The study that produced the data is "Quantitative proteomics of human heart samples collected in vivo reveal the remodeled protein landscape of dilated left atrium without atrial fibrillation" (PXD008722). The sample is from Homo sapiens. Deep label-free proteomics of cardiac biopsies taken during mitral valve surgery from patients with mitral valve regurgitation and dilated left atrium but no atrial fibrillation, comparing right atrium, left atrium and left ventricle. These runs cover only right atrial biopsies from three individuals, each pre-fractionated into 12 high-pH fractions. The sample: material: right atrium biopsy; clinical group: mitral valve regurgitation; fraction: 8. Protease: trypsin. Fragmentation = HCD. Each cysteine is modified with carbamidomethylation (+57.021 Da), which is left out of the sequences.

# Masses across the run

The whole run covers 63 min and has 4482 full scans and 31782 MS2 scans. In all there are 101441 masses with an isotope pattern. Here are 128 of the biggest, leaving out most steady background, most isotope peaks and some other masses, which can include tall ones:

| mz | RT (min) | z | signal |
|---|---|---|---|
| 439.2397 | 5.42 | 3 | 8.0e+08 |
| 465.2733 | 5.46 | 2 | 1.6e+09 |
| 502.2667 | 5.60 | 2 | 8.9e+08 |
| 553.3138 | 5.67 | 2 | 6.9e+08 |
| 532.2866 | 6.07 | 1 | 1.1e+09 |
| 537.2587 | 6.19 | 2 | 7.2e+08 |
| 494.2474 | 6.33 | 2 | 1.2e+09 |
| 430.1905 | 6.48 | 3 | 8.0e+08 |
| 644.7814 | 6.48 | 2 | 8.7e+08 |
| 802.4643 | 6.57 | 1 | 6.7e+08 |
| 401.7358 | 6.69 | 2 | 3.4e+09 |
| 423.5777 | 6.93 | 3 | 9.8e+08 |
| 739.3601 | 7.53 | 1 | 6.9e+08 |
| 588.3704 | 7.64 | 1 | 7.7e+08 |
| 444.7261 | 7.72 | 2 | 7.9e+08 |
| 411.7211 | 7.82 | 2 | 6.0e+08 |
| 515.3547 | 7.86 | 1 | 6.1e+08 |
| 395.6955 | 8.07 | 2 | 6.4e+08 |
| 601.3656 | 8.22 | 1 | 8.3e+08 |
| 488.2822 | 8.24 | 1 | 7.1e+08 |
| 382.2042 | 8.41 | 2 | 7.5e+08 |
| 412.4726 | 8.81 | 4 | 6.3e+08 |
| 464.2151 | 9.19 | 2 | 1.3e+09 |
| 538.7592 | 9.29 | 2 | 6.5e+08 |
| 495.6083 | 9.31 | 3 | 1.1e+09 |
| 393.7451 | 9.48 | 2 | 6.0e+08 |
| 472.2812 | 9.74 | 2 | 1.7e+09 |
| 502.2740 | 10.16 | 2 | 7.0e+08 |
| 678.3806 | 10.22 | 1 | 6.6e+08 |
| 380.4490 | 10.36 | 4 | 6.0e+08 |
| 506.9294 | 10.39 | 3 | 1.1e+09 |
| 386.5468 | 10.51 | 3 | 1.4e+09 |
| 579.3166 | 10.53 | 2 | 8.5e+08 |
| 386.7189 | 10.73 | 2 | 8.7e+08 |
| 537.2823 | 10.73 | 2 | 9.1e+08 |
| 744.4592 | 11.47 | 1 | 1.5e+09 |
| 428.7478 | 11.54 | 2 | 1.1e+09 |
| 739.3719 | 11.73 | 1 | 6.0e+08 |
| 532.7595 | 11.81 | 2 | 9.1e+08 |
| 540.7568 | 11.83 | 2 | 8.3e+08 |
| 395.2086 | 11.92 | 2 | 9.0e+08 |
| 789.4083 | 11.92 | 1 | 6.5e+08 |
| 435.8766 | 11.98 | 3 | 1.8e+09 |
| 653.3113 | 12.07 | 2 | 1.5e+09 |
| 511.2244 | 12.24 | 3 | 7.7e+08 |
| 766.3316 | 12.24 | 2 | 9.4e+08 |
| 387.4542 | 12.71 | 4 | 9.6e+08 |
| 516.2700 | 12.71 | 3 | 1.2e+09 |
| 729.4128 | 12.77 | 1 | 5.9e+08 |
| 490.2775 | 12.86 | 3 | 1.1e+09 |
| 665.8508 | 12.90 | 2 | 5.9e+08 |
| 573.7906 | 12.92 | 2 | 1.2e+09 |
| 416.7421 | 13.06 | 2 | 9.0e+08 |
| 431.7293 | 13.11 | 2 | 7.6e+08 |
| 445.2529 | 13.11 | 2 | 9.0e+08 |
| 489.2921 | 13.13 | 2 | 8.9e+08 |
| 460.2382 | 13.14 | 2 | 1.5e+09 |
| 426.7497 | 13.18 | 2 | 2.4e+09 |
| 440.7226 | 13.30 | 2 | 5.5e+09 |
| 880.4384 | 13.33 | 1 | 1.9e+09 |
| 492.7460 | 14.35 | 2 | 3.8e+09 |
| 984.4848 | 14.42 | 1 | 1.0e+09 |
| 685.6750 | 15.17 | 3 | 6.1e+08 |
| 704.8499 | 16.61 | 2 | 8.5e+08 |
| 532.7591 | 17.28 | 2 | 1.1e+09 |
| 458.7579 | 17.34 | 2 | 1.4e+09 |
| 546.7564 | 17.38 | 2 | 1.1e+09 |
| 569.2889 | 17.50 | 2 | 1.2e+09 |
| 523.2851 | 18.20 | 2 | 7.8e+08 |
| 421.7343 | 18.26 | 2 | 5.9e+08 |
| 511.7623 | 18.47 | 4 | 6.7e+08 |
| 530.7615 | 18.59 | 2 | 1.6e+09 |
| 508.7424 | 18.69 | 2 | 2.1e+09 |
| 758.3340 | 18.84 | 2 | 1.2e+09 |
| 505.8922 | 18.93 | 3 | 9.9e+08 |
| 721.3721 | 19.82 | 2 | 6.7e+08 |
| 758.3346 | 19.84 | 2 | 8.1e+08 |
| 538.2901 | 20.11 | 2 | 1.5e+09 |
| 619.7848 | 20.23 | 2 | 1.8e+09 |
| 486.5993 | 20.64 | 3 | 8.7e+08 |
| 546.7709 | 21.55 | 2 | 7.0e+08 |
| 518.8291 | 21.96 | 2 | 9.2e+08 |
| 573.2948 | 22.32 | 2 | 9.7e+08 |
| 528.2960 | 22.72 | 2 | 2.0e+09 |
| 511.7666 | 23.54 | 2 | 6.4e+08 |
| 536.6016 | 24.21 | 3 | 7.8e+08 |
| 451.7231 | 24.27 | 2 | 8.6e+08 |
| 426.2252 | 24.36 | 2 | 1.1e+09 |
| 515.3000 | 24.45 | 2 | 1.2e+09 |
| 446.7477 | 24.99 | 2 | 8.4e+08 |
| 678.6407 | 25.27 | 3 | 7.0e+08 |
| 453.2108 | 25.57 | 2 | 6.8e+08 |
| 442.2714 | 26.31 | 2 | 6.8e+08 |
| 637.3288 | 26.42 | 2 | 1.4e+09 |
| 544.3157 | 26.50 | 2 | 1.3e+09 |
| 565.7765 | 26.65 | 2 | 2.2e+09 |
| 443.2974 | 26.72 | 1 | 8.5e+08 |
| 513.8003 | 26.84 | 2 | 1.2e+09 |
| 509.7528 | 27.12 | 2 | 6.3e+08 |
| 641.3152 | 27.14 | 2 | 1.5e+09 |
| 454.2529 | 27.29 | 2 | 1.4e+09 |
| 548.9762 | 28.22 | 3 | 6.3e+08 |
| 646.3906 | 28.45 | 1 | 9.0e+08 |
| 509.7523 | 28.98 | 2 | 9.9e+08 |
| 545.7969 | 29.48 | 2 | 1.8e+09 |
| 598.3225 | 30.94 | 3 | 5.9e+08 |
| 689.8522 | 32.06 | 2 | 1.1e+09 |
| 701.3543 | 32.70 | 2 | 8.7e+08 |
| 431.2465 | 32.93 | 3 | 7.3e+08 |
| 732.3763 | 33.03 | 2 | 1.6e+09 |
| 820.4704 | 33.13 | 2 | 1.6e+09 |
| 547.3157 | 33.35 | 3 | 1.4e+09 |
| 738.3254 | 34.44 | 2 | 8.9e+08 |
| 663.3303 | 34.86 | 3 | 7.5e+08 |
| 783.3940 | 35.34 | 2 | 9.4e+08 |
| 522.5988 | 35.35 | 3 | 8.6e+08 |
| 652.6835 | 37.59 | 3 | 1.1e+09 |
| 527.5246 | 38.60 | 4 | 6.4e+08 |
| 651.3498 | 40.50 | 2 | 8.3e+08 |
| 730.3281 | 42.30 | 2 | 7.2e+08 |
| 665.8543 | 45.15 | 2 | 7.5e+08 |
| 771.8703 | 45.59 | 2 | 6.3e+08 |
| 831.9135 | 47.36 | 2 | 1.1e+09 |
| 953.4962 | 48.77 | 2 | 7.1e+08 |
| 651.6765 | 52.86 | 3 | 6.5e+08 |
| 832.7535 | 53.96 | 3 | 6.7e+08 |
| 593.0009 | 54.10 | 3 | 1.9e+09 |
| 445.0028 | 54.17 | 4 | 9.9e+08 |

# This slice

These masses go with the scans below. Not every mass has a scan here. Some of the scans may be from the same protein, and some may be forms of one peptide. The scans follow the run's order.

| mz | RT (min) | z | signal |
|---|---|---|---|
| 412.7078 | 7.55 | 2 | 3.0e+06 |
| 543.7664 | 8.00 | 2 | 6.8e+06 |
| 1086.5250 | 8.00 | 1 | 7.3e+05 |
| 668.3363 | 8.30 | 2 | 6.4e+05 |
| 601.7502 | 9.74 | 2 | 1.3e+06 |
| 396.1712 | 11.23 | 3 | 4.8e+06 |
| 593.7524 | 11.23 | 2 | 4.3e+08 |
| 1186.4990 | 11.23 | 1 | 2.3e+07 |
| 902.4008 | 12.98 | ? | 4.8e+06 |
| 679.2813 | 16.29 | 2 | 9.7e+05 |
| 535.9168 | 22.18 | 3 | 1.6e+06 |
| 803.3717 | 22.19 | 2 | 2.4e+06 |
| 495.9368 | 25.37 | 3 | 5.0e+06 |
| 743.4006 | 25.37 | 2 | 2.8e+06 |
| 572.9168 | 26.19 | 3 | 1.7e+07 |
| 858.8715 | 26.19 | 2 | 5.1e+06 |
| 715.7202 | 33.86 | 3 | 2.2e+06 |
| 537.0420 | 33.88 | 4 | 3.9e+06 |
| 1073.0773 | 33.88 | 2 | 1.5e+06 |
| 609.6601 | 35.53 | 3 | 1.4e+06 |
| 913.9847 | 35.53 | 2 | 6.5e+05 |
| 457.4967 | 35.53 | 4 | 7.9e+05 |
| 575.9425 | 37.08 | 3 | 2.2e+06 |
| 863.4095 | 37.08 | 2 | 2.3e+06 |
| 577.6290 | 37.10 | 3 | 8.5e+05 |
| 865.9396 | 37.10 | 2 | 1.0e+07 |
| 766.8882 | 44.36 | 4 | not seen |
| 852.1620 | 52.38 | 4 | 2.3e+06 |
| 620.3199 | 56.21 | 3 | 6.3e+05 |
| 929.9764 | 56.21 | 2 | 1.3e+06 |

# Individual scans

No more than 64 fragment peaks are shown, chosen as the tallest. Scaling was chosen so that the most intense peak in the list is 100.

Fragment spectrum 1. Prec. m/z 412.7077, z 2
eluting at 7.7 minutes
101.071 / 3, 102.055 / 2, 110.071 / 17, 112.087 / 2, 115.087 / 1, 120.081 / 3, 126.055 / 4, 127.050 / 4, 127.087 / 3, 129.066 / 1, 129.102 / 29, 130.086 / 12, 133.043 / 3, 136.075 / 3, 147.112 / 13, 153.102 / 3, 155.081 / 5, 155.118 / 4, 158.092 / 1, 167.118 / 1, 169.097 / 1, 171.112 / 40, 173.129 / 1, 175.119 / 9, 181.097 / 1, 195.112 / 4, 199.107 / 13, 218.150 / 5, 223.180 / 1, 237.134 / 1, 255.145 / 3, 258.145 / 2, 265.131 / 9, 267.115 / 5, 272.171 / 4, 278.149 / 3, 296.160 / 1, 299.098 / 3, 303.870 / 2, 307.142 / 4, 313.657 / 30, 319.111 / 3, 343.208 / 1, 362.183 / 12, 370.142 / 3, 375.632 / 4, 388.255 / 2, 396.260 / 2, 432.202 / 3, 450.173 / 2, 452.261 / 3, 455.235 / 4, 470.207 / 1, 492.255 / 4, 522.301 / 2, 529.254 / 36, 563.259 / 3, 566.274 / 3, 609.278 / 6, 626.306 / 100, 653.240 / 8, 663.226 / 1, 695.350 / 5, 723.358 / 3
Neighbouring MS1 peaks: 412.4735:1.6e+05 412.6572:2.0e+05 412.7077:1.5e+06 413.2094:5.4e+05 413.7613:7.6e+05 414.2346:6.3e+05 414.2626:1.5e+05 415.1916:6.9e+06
Putative peptide: TPPPCPR
Chance of being right: 0.99
Source protein: Immunoglobulin heavy constant gamma 3 (IGHG3, P01860)
What each peak is:
112.087  immonium R-NH3
133.043  immonium C(cam)
158.092  y1-NH3
167.118  int PP-CO
171.112  a2
175.119  y1
181.097  b2-H2O
195.112  int PP
199.107  b2
255.145  y2-NH3
265.131  y4²⁺
272.171  y2
278.149  b3-H2O
296.160  b3
313.657  y5²⁺
362.183  y6²⁺
432.202  y3
529.254  y4
609.278  y5-NH3
626.306  y5
723.358  y6

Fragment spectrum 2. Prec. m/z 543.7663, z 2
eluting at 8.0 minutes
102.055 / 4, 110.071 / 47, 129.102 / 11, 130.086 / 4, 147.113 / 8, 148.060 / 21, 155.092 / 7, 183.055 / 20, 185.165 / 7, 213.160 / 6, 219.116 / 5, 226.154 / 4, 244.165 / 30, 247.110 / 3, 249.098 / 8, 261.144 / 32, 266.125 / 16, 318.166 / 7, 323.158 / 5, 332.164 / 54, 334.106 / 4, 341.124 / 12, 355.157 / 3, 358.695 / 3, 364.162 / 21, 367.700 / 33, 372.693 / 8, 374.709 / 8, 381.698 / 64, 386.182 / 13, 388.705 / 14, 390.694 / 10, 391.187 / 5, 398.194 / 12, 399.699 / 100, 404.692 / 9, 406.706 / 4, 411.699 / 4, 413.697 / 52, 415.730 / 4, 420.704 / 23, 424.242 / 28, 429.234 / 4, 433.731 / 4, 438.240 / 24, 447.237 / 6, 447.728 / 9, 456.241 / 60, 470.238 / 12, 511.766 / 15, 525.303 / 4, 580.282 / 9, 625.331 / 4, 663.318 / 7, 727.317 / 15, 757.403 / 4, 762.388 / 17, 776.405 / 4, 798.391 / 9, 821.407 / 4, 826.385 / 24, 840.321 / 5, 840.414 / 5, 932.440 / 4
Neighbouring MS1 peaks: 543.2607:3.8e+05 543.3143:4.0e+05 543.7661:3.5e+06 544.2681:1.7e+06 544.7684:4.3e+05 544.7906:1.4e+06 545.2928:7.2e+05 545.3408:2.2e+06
Putative peptide: HQKGEM[Oxidation]VLE
Chance of being right: 0.99
Source protein: Sphingolipid delta(4)-desaturase DES1 (DEGS1, O15121)
What each peak is:
102.055  immonium E
110.071  immonium H
148.060  y1
249.098  b2-NH3
261.144  y2
266.125  b2
334.106  int GEM[Oxidation]
355.157  b6-H2O²⁺
364.162  b6²⁺
404.692  b7-H2O²⁺
413.697  b7²⁺
470.238  b8²⁺
511.766  p-CH4SO²⁺
580.282  b5
663.318  b6-CH4SO
727.317  b6
757.403  y7-CH4SO
762.388  b7-CH4SO
798.391  a7
821.407  y7
826.385  b7
932.440  y8-NH3

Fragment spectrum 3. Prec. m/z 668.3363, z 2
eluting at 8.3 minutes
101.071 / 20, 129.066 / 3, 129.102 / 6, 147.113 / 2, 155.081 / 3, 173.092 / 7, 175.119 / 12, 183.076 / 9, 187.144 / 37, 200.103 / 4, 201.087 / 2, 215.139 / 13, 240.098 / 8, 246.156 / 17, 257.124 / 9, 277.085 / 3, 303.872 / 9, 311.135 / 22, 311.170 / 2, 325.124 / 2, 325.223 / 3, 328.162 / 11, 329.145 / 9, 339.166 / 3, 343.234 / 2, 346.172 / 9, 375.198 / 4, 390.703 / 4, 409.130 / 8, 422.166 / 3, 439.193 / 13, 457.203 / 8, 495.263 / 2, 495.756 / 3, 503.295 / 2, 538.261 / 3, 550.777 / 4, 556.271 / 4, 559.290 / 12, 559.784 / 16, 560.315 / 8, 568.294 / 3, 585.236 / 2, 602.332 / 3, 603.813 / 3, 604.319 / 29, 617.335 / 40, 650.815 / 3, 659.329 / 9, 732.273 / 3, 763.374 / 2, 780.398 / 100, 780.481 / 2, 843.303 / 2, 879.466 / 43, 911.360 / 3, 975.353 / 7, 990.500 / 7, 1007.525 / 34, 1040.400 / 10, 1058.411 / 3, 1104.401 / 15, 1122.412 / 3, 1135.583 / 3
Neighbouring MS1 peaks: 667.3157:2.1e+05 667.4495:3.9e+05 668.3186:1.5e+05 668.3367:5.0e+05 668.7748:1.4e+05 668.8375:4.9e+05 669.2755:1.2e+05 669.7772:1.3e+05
Putative peptide: EAQQVYGGKEAR
Chance of being right: 0.99
Source protein: Prostaglandin E synthase 2 (PTGES2, Q9H7Z7)
What each peak is:
101.071  immonium Q
173.092  a2
175.119  y1
183.076  b2-H2O
200.103  int AQ
201.087  b2
246.156  y2
257.124  int QQ
311.135  b3-H2O
328.162  int AQQ
329.145  b3
375.198  y3
390.703  y7²⁺
439.193  b4-H2O
457.203  b4
495.263  y9-H2O²⁺
495.756  y9-NH3²⁺
503.295  y4
538.261  b5-H2O
556.271  b5
559.290  y10-H2O²⁺
559.784  y10-NH3²⁺
560.315  y5
568.294  y10²⁺
603.813  y11²⁺
617.335  y6
659.329  p-H2O²⁺
763.374  y7-NH3
780.398  y7
879.466  y8
990.500  y9-NH3
1007.525  y9
1135.583  y10

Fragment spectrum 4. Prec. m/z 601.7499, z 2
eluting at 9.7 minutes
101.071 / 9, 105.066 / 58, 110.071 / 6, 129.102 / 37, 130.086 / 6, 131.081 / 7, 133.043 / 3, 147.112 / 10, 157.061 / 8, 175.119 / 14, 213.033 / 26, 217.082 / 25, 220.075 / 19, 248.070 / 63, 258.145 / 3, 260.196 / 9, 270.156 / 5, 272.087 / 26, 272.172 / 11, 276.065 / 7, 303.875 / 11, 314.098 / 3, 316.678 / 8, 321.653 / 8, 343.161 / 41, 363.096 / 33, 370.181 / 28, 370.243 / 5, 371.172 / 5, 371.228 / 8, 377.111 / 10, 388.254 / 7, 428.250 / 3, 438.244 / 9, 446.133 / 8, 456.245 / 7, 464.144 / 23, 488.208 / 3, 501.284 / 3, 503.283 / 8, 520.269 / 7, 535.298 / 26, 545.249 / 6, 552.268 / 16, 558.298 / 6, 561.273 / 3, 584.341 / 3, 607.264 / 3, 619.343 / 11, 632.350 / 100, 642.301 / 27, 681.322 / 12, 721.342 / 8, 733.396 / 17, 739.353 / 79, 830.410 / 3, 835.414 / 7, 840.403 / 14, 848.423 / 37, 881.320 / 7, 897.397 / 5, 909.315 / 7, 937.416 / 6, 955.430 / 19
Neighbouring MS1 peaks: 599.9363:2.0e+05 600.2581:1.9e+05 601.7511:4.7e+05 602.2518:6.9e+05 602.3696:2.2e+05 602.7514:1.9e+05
Putative peptide: SCDTPPP[Oxidation]CPR
Chance of being right: 0.65
Lower-ranked matches: SCDTPPPCP[Oxidation]R 0.05; another sequence or form 0.30
Too few site-determining ions to place the modification firmly.
Source protein: Immunoglobulin heavy constant gamma 3 (IGHG3, P01860), if the peptide is right
What each peak is (first sequence):
133.043  immonium C(cam)
175.119  y1
220.075  a2
248.070  b2
272.172  y2
321.653  y5²⁺
363.096  b3
370.181  y6²⁺
377.111  int CDT
446.133  b4-H2O
464.144  b4
545.249  y4
642.301  y5
739.353  y6
840.403  y7
937.416  y8-H2O
955.430  y8

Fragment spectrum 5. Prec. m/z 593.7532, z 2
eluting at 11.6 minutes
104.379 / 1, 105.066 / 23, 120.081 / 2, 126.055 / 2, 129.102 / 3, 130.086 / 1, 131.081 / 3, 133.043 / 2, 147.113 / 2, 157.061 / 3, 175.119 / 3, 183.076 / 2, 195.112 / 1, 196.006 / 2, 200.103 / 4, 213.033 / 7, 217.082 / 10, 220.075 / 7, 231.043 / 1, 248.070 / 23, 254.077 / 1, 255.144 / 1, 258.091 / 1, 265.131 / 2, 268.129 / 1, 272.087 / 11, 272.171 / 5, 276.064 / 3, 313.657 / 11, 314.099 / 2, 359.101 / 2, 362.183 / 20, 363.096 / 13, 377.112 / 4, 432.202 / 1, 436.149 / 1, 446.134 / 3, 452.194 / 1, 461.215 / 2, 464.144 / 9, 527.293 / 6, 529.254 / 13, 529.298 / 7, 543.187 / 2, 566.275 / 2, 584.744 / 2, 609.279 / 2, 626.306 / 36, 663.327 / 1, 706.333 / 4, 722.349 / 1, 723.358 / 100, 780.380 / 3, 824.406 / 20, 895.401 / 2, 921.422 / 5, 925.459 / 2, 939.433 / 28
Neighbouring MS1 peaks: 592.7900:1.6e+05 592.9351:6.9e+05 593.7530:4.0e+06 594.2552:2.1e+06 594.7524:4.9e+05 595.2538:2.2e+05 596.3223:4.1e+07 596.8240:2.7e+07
Compared with scan 1, this peptide measures about 362.09 Da heavier. Shared peaks include that scan's y1, y2, y3, y4, y5, y5²⁺, y6 and y6²⁺.
Putative peptide: SCDTPPPCPR
Chance of being right: 0.99
Source protein: Immunoglobulin heavy constant gamma 3 (IGHG3, P01860)
What each peak is:
133.043  immonium C(cam)
175.119  y1
195.112  int PP
217.082  int DT
220.075  a2
248.070  b2
255.144  y2-NH3
258.091  int PC
272.171  y2
276.064  int CD
313.657  y5²⁺
359.101  int CDT-H2O
362.183  y6²⁺
363.096  b3
377.112  int CDT
432.202  y3
436.149  a4
446.134  b4-H2O
452.194  int PPPC
461.215  y8-H2O²⁺
464.144  b4
529.254  y4
543.187  b5-H2O
584.744  p-H2O²⁺
609.279  y5-NH3
626.306  y5
706.333  y6-NH3
723.358  y6
824.406  y7
921.422  y8-H2O
939.433  y8

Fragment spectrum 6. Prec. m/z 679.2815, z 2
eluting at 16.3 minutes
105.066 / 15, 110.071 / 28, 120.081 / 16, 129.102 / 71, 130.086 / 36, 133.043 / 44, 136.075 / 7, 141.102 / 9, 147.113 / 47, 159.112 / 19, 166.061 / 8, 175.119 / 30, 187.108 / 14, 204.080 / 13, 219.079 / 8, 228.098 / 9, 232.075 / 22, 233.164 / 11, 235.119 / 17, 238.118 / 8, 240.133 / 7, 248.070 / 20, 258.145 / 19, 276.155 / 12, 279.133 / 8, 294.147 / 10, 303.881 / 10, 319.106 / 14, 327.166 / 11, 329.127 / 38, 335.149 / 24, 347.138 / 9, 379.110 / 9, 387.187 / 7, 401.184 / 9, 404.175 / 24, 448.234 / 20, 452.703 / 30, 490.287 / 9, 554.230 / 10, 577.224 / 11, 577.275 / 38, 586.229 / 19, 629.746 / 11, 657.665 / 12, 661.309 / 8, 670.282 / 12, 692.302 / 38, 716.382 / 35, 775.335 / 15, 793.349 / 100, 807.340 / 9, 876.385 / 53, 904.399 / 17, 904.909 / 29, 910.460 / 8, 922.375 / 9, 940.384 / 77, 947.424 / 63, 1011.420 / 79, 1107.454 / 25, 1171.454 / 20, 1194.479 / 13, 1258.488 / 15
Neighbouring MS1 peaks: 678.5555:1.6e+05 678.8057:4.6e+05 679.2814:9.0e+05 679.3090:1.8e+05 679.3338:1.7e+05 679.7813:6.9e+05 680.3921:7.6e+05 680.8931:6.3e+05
Putative peptide: VSCAM[Oxidation]TDEICR
Chance of being right: 0.99
Source protein: Mitofusin-1 (MFN1, Q8IWA4)
What each peak is:
133.043  immonium C(cam)
159.112  a2
175.119  y1
187.108  b2
204.080  int CA-CO
219.079  int AM[Oxidation]
232.075  int CA
248.070  int SC
319.106  int SCA
329.127  b3-H2O
335.149  y2
347.138  b3
379.110  int CAM[Oxidation]
448.234  y3
554.230  y9-CH4SO²⁺
577.224  y9-H2O²⁺
577.275  y4
586.229  y9²⁺
629.746  y10²⁺
692.302  y5
775.335  y6-H2O
793.349  y6
876.385  y7-CH4SO
922.375  y7-H2O
940.384  y7
947.424  y8-CH4SO
1011.420  y8
1107.454  y9-CH4SO
1171.454  y9
1194.479  y10-CH4SO
1258.488  y10

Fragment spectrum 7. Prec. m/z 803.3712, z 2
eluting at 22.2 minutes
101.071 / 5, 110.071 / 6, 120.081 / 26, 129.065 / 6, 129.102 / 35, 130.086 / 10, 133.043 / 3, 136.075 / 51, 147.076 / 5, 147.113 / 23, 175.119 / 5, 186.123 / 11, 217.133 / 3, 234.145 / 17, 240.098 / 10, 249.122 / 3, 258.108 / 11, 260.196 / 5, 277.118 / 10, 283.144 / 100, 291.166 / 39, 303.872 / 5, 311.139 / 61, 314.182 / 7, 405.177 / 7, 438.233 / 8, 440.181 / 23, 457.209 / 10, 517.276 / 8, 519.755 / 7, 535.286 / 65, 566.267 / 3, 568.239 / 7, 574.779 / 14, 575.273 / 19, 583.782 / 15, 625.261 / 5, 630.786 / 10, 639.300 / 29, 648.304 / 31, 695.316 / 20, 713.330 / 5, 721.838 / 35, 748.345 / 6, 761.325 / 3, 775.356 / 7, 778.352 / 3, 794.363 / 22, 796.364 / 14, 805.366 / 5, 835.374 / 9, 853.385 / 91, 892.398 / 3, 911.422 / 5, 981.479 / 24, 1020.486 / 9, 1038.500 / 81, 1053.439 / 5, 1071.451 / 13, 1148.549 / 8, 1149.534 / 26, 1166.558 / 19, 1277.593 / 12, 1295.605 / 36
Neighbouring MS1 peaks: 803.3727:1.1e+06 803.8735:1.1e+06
Putative peptide: YFEQGKGTCPFGSK
Chance of being right: 0.99
Source protein: E3 ubiquitin-protein ligase makorin-2 (MKRN2, Q9H000)
What each peak is:
101.071  immonium Q
120.081  immonium F
129.102  y1-H2O
130.086  y1-NH3
133.043  immonium C(cam)
136.075  immonium Y
147.113  y1
186.123  int GK
234.145  y2
240.098  int EQ-H2O
249.122  int FE-CO
258.108  int EQ
277.118  int FE
283.144  a2
291.166  y3
311.139  b2
314.182  int QGK
405.177  int FEQ
438.233  y4
440.181  b3
517.276  y5-H2O
519.755  y10²⁺
535.286  y5
568.239  b4
574.779  y11-H2O²⁺
575.273  y11-NH3²⁺
583.782  y11²⁺
625.261  b5
639.300  y12-H2O²⁺
648.304  y12²⁺
695.316  y6
713.330  y13-NH3²⁺
721.838  y13²⁺
778.352  y7-H2O
794.363  p-H2O²⁺
796.364  y7
835.374  y8-H2O
853.385  y8
911.422  b8
981.479  y9
1020.486  y10-H2O
1038.500  y10
1053.439  b9-H2O
1071.451  b9
1148.549  y11-H2O
1149.534  y11-NH3
1166.558  y11
1277.593  y12-H2O
1295.605  y12

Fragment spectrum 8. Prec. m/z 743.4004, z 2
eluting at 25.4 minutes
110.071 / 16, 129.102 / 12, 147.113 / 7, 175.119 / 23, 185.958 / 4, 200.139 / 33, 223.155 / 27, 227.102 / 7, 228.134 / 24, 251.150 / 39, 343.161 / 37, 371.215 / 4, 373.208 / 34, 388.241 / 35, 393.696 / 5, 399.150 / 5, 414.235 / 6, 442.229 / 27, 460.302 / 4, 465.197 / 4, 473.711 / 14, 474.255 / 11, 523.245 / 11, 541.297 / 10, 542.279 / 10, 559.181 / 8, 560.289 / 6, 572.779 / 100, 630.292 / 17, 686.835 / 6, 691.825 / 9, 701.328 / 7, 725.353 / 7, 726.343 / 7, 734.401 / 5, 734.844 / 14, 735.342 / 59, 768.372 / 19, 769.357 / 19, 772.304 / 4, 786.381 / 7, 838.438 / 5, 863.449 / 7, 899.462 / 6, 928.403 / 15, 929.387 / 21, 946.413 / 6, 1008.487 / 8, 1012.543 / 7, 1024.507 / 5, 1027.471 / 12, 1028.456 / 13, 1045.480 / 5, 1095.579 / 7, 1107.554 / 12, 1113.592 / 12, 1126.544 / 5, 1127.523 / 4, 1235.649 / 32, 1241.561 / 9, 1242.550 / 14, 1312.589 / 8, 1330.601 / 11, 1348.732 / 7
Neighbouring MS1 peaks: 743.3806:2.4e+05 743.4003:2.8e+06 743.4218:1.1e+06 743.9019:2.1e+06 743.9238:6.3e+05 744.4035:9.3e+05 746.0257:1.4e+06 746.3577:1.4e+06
Putative peptide: HLKVEEYITPEK
Chance of being right: 0.99
Source protein: Lipoyl synthase, mitochondrial (LIAS, O43766)
What each peak is:
110.071  immonium H
129.102  y1-H2O
147.113  y1
223.155  a2
251.150  b2
373.208  y3
460.302  b4-H2O
474.255  y4
734.401  p-H2O²⁺
899.462  b7
1008.487  y8
1012.543  b8
1095.579  b9-H2O
1107.554  y9
1113.592  b9
1235.649  y10
1348.732  y11

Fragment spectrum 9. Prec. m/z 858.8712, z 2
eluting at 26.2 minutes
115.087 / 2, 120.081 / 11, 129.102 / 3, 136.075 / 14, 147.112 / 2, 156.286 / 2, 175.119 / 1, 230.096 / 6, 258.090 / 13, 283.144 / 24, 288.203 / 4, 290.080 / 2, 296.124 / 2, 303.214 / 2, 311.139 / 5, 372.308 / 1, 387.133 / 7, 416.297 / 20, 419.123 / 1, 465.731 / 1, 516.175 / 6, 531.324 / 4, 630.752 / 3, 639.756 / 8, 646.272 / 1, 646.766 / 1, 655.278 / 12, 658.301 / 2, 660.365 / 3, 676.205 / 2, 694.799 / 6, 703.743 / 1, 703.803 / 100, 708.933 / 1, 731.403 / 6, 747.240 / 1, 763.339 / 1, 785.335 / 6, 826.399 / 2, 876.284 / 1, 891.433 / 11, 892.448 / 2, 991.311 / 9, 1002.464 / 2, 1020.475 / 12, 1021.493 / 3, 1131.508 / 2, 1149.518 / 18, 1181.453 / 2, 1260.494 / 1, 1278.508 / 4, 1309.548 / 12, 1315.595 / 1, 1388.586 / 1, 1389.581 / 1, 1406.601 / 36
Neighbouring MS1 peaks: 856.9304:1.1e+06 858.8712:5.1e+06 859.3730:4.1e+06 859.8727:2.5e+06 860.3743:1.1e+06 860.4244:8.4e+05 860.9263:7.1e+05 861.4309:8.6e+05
Putative peptide: FYPCEECAEDLRK
Chance of being right: 0.99
Source protein: FAD-linked sulfhydryl oxidase ALR (GFER, P55789)
What each peak is:
120.081  immonium F
129.102  y1-H2O
136.075  immonium Y
147.112  y1
230.096  int PC-CO
258.090  int PC
283.144  a2
290.080  int CE
303.214  y2
311.139  b2
387.133  int PCE
416.297  y3
419.123  int CEE
516.175  int PCEE
531.324  y4
646.272  y10-H2O²⁺
646.766  y10-NH3²⁺
655.278  y10²⁺
660.365  y5
676.205  int PCEEC
694.799  y11-H2O²⁺
703.803  y11²⁺
731.403  y6
747.240  int PCEECA
785.335  y12²⁺
891.433  y7
1002.464  y8-H2O
1020.475  y8
1131.508  y9-H2O
1149.518  y9
1309.548  y10
1388.586  y11-H2O
1389.581  y11-NH3
1406.601  y11

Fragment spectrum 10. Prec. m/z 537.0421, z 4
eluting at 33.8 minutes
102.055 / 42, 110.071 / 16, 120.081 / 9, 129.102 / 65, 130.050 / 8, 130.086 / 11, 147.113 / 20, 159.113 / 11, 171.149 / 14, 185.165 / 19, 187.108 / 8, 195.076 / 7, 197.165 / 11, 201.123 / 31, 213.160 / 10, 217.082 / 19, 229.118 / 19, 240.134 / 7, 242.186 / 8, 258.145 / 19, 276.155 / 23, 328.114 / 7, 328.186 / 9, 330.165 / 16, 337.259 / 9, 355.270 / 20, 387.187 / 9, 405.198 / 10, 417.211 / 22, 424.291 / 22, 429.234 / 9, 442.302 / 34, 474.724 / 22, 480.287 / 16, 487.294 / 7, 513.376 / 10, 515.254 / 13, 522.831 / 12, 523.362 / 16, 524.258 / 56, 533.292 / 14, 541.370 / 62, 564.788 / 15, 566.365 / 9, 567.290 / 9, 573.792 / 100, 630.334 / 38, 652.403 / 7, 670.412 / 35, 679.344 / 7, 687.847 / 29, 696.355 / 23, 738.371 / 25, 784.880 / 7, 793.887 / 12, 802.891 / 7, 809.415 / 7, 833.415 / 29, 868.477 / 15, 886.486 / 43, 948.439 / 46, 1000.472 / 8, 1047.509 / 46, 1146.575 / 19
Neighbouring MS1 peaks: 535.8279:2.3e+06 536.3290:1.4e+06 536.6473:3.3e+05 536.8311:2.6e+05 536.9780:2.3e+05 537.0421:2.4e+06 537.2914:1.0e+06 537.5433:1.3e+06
Putative peptide: KLISVETDIVVDHYKEEK
Chance of being right: 0.99
Source protein: Heat shock protein 75 kDa, mitochondrial (TRAP1, Q12931)
What each peak is:
102.055  immonium E
110.071  immonium H
129.102  y1-H2O
130.086  y1-NH3
147.113  y1
159.113  int SV-CO
185.165  int IV-CO
187.108  int SV
201.123  int IS
213.160  int IV
217.082  int TD
229.118  int VE
242.186  b2
258.145  y2-H2O
276.155  y2
328.186  int DIV
330.165  int VET
337.259  b3-H2O
355.270  b3
387.187  y3-H2O
405.198  y3
417.211  y6²⁺
424.291  b4-H2O
429.234  int ISVE
442.302  b4
474.724  y7²⁺
513.376  a5
515.254  y8-H2O²⁺
523.362  b5-H2O
524.258  y8²⁺
533.292  y4
541.370  b5
564.788  y9-H2O²⁺
573.792  y9²⁺
630.334  y10²⁺
652.403  b6-H2O
670.412  b6
687.847  y11²⁺
696.355  y5
738.371  y12²⁺
793.887  y13-H2O²⁺
802.891  y13²⁺
833.415  y6
868.477  b8-H2O
886.486  b8
948.439  y7
1047.509  y8
1146.575  y9

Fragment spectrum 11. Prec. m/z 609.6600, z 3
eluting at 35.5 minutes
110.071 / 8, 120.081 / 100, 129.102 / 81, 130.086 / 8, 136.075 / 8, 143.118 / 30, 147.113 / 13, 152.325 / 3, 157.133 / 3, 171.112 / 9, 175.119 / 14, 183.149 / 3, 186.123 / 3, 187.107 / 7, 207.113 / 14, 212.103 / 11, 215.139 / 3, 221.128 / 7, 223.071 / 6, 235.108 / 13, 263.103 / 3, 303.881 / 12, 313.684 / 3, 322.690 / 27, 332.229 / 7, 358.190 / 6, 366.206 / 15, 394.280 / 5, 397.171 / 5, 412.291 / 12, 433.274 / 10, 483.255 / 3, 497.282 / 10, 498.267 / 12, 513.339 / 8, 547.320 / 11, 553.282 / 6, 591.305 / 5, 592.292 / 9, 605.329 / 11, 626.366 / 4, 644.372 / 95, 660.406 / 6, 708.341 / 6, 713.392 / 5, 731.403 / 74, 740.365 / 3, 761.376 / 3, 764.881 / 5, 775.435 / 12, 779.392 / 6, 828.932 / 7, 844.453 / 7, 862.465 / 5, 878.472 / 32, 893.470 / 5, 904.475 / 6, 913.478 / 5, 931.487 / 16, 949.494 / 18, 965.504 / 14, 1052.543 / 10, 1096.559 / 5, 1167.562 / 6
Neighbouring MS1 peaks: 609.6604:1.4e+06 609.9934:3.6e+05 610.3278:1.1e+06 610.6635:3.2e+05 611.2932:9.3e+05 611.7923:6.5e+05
Putative peptide: GLKLTFDSSFSPNTGKK
Chance of being right: 0.99
Source protein: Non-selective voltage-gated ion channel VDAC1 (VDAC1, P21796)
What each peak is:
120.081  immonium F
129.102  y1-H2O
130.086  y1-NH3
143.118  a2
147.113  y1
171.112  b2
186.123  int GK
207.113  int SF-CO
212.103  int PN
215.139  int LT
235.108  int SF
263.103  int FD
313.684  y6-H2O²⁺
322.690  y6²⁺
332.229  y3
366.206  y7²⁺
394.280  b4-H2O
412.291  b4
433.274  y4
483.255  y9²⁺
498.267  int PNTGK
513.339  b5
547.320  y5
626.366  y6-H2O
644.372  y6
660.406  b6
708.341  y13²⁺
713.392  y7-H2O
731.403  y7
764.881  y14²⁺
775.435  b7
828.932  y15²⁺
844.453  b8-H2O
862.465  b8
878.472  y8
931.487  b9-H2O
949.494  b9
965.504  y9
1052.543  y10
1096.559  b10
1167.562  y11

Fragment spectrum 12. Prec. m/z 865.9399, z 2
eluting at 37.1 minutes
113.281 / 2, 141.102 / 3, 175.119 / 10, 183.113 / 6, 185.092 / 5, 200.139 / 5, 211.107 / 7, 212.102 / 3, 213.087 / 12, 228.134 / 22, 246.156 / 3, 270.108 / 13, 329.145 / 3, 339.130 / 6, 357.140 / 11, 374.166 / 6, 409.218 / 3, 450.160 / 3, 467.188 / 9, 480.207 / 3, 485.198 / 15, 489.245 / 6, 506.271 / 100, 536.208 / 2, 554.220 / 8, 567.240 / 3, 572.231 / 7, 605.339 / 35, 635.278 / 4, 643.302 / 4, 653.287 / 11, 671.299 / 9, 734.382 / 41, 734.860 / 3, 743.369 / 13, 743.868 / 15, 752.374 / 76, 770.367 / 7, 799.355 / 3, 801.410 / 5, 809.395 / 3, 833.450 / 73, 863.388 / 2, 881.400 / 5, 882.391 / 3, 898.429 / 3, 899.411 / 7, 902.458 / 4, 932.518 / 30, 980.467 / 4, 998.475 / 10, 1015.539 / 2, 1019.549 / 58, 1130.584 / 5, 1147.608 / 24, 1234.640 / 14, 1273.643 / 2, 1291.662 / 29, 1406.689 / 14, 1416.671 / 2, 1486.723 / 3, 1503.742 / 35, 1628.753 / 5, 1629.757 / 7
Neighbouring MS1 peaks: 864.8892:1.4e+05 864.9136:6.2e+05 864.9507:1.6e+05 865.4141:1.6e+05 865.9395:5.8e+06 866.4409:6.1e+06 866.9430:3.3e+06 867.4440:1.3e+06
Putative peptide: INPDGSQSVVEVPYAR
Chance of being right: 0.99
Source protein: Protein canopy homolog 2 (CNPY2, Q9Y2B0)
What each peak is:
175.119  y1
185.092  int PD-CO
200.139  a2
211.107  b2-NH3
212.102  int NP
213.087  int PD
228.134  b2
246.156  y2
270.108  int PDG
357.140  int PDGS
409.218  y3
480.207  b5-NH3
485.198  int PDGSQ
489.245  y4-NH3
506.271  y4
567.240  b6-NH3
572.231  int PDGSQS
605.339  y5
734.382  y6
743.369  y14-H2O²⁺
743.868  y14-NH3²⁺
752.374  y14²⁺
799.355  b8
809.395  y15²⁺
833.450  y7
881.400  b9-NH3
898.429  b9
932.518  y8
980.467  b10-NH3
1019.549  y9
1130.584  y10-NH3
1147.608  y10
1234.640  y11
1273.643  y12-H2O
1291.662  y12
1406.689  y13
1486.723  y14-NH3
1503.742  y14

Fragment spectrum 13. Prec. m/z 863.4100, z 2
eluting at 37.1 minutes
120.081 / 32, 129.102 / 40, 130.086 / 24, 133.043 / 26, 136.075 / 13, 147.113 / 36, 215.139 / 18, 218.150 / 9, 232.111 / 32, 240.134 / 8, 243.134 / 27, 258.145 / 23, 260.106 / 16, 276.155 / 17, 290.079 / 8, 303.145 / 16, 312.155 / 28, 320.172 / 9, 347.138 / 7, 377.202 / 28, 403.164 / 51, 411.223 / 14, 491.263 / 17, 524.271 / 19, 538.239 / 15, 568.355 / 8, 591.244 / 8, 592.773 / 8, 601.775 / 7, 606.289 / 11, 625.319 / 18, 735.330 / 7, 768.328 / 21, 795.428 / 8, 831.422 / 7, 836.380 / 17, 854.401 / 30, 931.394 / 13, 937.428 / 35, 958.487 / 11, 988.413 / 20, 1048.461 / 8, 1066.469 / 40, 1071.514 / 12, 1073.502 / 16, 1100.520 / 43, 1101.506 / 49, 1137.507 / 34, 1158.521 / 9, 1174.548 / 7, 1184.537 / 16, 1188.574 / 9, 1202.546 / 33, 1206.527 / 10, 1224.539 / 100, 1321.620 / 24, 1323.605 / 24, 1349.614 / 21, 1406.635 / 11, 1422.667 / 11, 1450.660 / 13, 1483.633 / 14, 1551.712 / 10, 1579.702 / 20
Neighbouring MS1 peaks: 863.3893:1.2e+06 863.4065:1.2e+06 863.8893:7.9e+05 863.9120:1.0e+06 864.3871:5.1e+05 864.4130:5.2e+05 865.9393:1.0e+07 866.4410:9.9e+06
Putative peptide: YRW[Dioxidation]TEYGLTFTEK
Chance of being right: 0.90
Source protein: Non-selective voltage-gated ion channel VDAC1 (VDAC1, P21796)
What each peak is:
120.081  immonium F
129.102  y1-H2O
130.086  y1-NH3
136.075  immonium Y
147.113  y1
215.139  int LT
258.145  y2-H2O
276.155  y2
303.145  b2-NH3
320.172  b2
377.202  y3
524.271  y4
538.239  b3
592.773  b9-H2O²⁺
601.775  b9²⁺
625.319  y5
768.328  b5
795.428  y7
854.401  p-H2O²⁺
931.394  b6
958.487  y8
988.413  b7
1073.502  a8
1101.506  b8
1174.548  a9
1184.537  b9-H2O
1188.574  y10
1202.546  b9
1321.620  a10
1349.614  b10
1406.635  y11
1422.667  a11
1450.660  b11
1551.712  a12
1579.702  b12

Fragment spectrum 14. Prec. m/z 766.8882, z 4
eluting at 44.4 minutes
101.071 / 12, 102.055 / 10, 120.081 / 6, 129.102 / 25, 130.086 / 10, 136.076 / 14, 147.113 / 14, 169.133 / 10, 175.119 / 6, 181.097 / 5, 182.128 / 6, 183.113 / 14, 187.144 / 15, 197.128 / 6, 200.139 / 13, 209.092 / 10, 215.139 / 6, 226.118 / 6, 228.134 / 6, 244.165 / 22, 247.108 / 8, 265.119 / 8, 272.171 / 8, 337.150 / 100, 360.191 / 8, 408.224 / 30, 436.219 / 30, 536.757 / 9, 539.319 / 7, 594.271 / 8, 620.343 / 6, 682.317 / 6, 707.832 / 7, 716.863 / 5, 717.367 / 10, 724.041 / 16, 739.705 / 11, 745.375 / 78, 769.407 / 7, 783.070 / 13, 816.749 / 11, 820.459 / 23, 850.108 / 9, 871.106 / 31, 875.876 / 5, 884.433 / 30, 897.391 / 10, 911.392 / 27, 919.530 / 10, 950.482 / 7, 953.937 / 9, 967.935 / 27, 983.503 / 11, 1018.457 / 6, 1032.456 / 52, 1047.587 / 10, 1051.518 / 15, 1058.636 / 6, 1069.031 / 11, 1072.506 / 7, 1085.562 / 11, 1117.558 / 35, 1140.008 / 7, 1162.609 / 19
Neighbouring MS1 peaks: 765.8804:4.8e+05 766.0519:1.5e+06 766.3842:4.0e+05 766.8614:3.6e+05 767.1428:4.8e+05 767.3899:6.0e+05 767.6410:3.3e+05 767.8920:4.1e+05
Putative peptide: EPQVYTLPPSREEM[Oxidation]TKN[Deamidated]QVSLTCLVK
Chance of being right: 0.75
Lower-ranked matches: EPQVYTLPPSREEM[Oxidation]TKNQ[Deamidated]VSLTCLVK 0.05; another sequence or form 0.20
Too few site-determining ions to place the modification firmly.
Source protein: Immunoglobulin heavy constant gamma 3 (IGHG3, P01860) (or a close relative), if the peptide is right
What each peak is (first sequence):
101.071  immonium Q
102.055  a1
129.102  y1-H2O
130.086  y1-NH3
136.076  immonium Y
147.113  y1
187.144  int TL-CO
197.128  int TL-H2O
200.139  int QV-CO
209.092  b2-H2O
215.139  int TL
226.118  int PQ
228.134  int QV
247.108  int YT-H2O
265.119  int YT
337.150  b3-H2O
436.219  b4-H2O
620.343  y5
745.375  y19³⁺
783.070  y20³⁺
816.749  y21³⁺
820.459  y7
871.106  y22³⁺
919.530  y8
1047.587  y9
1069.031  y18²⁺
1085.562  y19-CH4SO²⁺
1117.558  y19²⁺
1162.609  y10

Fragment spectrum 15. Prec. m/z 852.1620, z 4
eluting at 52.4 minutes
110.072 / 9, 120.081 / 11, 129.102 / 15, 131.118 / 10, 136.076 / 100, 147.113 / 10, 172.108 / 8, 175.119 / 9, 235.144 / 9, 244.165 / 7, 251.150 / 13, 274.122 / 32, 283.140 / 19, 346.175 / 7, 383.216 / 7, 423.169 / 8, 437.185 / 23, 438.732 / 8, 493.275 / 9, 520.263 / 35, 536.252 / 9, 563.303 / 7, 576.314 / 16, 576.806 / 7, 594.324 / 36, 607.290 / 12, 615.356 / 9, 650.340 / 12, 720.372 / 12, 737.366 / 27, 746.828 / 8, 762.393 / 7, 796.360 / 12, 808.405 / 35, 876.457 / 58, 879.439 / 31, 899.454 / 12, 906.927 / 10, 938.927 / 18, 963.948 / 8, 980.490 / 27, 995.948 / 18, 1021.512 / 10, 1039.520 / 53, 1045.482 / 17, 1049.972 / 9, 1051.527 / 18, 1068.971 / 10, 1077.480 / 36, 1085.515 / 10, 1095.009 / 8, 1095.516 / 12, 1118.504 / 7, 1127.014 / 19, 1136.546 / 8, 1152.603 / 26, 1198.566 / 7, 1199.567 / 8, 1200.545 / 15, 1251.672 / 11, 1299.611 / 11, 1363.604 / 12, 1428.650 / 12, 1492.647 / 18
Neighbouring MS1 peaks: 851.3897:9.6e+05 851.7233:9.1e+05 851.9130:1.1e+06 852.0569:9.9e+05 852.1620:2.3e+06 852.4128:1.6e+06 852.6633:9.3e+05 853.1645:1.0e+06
Putative peptide: HLLETPGQYLVYNGDLVEYDADHM[Oxidation]AQLQR as its M+1 isotope
Chance of being right: 0.99
Source protein: Exocyst complex component 8 (EXOC8, Q8IYI6)
What each peak is:
110.072  immonium H
136.076  immonium Y
175.119  y1
251.150  b2
283.140  int PGQ
438.732  b8²⁺
493.275  b4
520.263  b9²⁺
576.314  b5-H2O
576.806  b10²⁺
594.324  b5
615.356  y5
746.828  y12²⁺
762.393  y6
796.360  y13²⁺
876.457  b8
899.454  y7
906.927  y16-CH4SO²⁺
938.927  y16²⁺
963.948  y17-CH4SO²⁺
995.948  y17²⁺
1021.512  b18²⁺
1039.520  b9
1045.482  y18-CH4SO²⁺
1068.971  y18-NH3²⁺
1077.480  y18²⁺
1085.515  y9
1095.009  y19-CH4SO²⁺
1095.516  y19-CH4SO²⁺ M+1
1118.504  y19-NH3²⁺
1127.014  y19²⁺
1136.546  y10-CH4SO
1152.603  b10
1200.545  y10
1251.672  b11
1299.611  y11-CH4SO
1363.604  y11
1428.650  y12-CH4SO
1492.647  y12

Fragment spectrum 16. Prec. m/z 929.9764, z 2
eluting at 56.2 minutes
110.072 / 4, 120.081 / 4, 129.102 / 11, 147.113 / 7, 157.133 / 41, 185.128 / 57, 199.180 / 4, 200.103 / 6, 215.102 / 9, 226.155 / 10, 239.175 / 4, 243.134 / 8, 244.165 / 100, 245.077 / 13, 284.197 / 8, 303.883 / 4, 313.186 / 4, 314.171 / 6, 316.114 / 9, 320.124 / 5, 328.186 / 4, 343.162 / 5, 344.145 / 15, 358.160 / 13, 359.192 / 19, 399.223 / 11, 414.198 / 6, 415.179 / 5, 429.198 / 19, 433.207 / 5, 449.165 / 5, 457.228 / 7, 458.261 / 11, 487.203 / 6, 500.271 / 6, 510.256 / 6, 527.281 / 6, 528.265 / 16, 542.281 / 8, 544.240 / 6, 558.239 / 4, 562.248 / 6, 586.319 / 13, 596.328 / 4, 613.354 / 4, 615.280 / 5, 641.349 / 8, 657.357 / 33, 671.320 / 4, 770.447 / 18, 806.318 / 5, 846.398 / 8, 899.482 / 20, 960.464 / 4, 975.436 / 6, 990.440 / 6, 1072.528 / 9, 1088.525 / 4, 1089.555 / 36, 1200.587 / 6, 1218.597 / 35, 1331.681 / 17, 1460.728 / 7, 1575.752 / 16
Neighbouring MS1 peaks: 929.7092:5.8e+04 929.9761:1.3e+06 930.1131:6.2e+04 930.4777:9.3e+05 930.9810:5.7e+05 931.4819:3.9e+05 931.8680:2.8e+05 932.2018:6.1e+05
Putative peptide: ALVDELEW[Trp->Kynurenin]EIAQVDPK
Chance of being right: 0.90
Source protein: Protein canopy homolog 2 (CNPY2, Q9Y2B0)
What each peak is:
129.102  y1-H2O
147.113  y1
157.133  a2
185.128  b2
200.103  int AQ
215.102  int VD
226.155  y2-H2O
243.134  int EL
244.165  y2
245.077  int DE
284.197  b3
313.186  int IAQ
314.171  int EIA
320.124  int EW[Trp->Kynurenin]
328.186  int LVD
343.162  int QVD
344.145  int VDE
358.160  int DEL
359.192  y3
399.223  b4
414.198  int AQVD
433.207  int LEW[Trp->Kynurenin]
449.165  int EW[Trp->Kynurenin]E
457.228  int LVDE
458.261  y4
487.203  int DELE
500.271  a5
510.256  b5-H2O
528.265  b5
562.248  int ELEW[Trp->Kynurenin]
586.319  y5
613.354  a6
641.349  b6
657.357  y6
770.447  y7
899.482  y8
960.464  b8
1072.528  y9-NH3
1089.555  y9
1200.587  y10-H2O
1218.597  y10
1331.681  y11
1460.728  y12
1575.752  y13

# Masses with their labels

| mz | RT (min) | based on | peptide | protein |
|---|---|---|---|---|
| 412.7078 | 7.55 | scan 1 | TPPPCPR | IGHG3 |
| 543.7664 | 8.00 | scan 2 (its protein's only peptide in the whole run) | HQKGEM[Oxidation]VLE | DEGS1 (rests on one peptide) |
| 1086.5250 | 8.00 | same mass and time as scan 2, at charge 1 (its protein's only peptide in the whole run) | HQKGEM[Oxidation]VLE | DEGS1 (rests on one peptide) |
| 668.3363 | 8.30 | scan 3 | EAQQVYGGKEAR | PTGES2 |
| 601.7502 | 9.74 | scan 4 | SCDTPPP[Oxidation]CPR (uncertain) | IGHG3, if the peptide is right |
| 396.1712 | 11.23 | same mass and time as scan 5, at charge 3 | SCDTPPPCPR | IGHG3 |
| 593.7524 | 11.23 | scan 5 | SCDTPPPCPR | IGHG3 |
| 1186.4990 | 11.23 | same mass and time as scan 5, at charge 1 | SCDTPPPCPR | IGHG3 |
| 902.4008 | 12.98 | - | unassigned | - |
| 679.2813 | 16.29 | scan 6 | VSCAM[Oxidation]TDEICR | MFN1 |
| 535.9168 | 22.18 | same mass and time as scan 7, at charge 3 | YFEQGKGTCPFGSK | MKRN2 |
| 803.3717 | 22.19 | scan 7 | YFEQGKGTCPFGSK | MKRN2 |
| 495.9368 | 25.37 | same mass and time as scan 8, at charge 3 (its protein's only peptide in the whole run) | HLKVEEYITPEK | LIAS (rests on one peptide) |
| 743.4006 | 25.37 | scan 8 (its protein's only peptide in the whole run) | HLKVEEYITPEK | LIAS (rests on one peptide) |
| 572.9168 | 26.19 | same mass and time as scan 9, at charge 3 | FYPCEECAEDLRK | GFER |
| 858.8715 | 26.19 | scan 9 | FYPCEECAEDLRK | GFER |
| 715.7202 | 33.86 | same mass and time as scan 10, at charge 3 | KLISVETDIVVDHYKEEK | TRAP1 |
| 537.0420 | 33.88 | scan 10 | KLISVETDIVVDHYKEEK | TRAP1 |
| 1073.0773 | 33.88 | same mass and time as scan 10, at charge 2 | KLISVETDIVVDHYKEEK | TRAP1 |
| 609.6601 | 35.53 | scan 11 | GLKLTFDSSFSPNTGKK | VDAC1 |
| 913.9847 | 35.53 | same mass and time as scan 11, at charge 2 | GLKLTFDSSFSPNTGKK | VDAC1 |
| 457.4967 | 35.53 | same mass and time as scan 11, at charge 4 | GLKLTFDSSFSPNTGKK | VDAC1 |
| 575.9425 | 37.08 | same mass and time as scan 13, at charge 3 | YRW[Dioxidation]TEYGLTFTEK | VDAC1 |
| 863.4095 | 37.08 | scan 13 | YRW[Dioxidation]TEYGLTFTEK | VDAC1 |
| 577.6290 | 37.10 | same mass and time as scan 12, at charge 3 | INPDGSQSVVEVPYAR | CNPY2 |
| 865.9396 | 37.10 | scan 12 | INPDGSQSVVEVPYAR | CNPY2 |
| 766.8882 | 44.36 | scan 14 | EPQVYTLPPSREEM[Oxidation]TKN[Deamidated]QVSLTCLVK (uncertain) | IGHG3 (or a close relative), if the peptide is right |
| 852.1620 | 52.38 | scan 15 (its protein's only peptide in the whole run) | HLLETPGQYLVYNGDLVEYDADHM[Oxidation]AQLQR as its M+1 isotope | EXOC8 (rests on one peptide) |
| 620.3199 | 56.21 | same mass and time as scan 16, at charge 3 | ALVDELEW[Trp->Kynurenin]EIAQVDPK | CNPY2 |
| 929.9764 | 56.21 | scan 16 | ALVDELEW[Trp->Kynurenin]EIAQVDPK | CNPY2 |

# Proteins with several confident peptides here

- Scans 1 and 5: 2 peptides of Immunoglobulin heavy constant gamma 3 (IGHG3, P01860). These scans cover residues 119-128 of its 446 residues. Scans 4 and 14 may belong here too.
- Scans 11 and 13: 2 peptides of Non-selective voltage-gated ion channel VDAC1 (VDAC1, P21796). These scans cover residues 62-74 and 94-110 of its 283 residues.
- Scans 12 and 16: 2 peptides of Protein canopy homolog 2 (CNPY2, Q9Y2B0). These scans cover residues 33-48 and 58-73 of its 182 residues.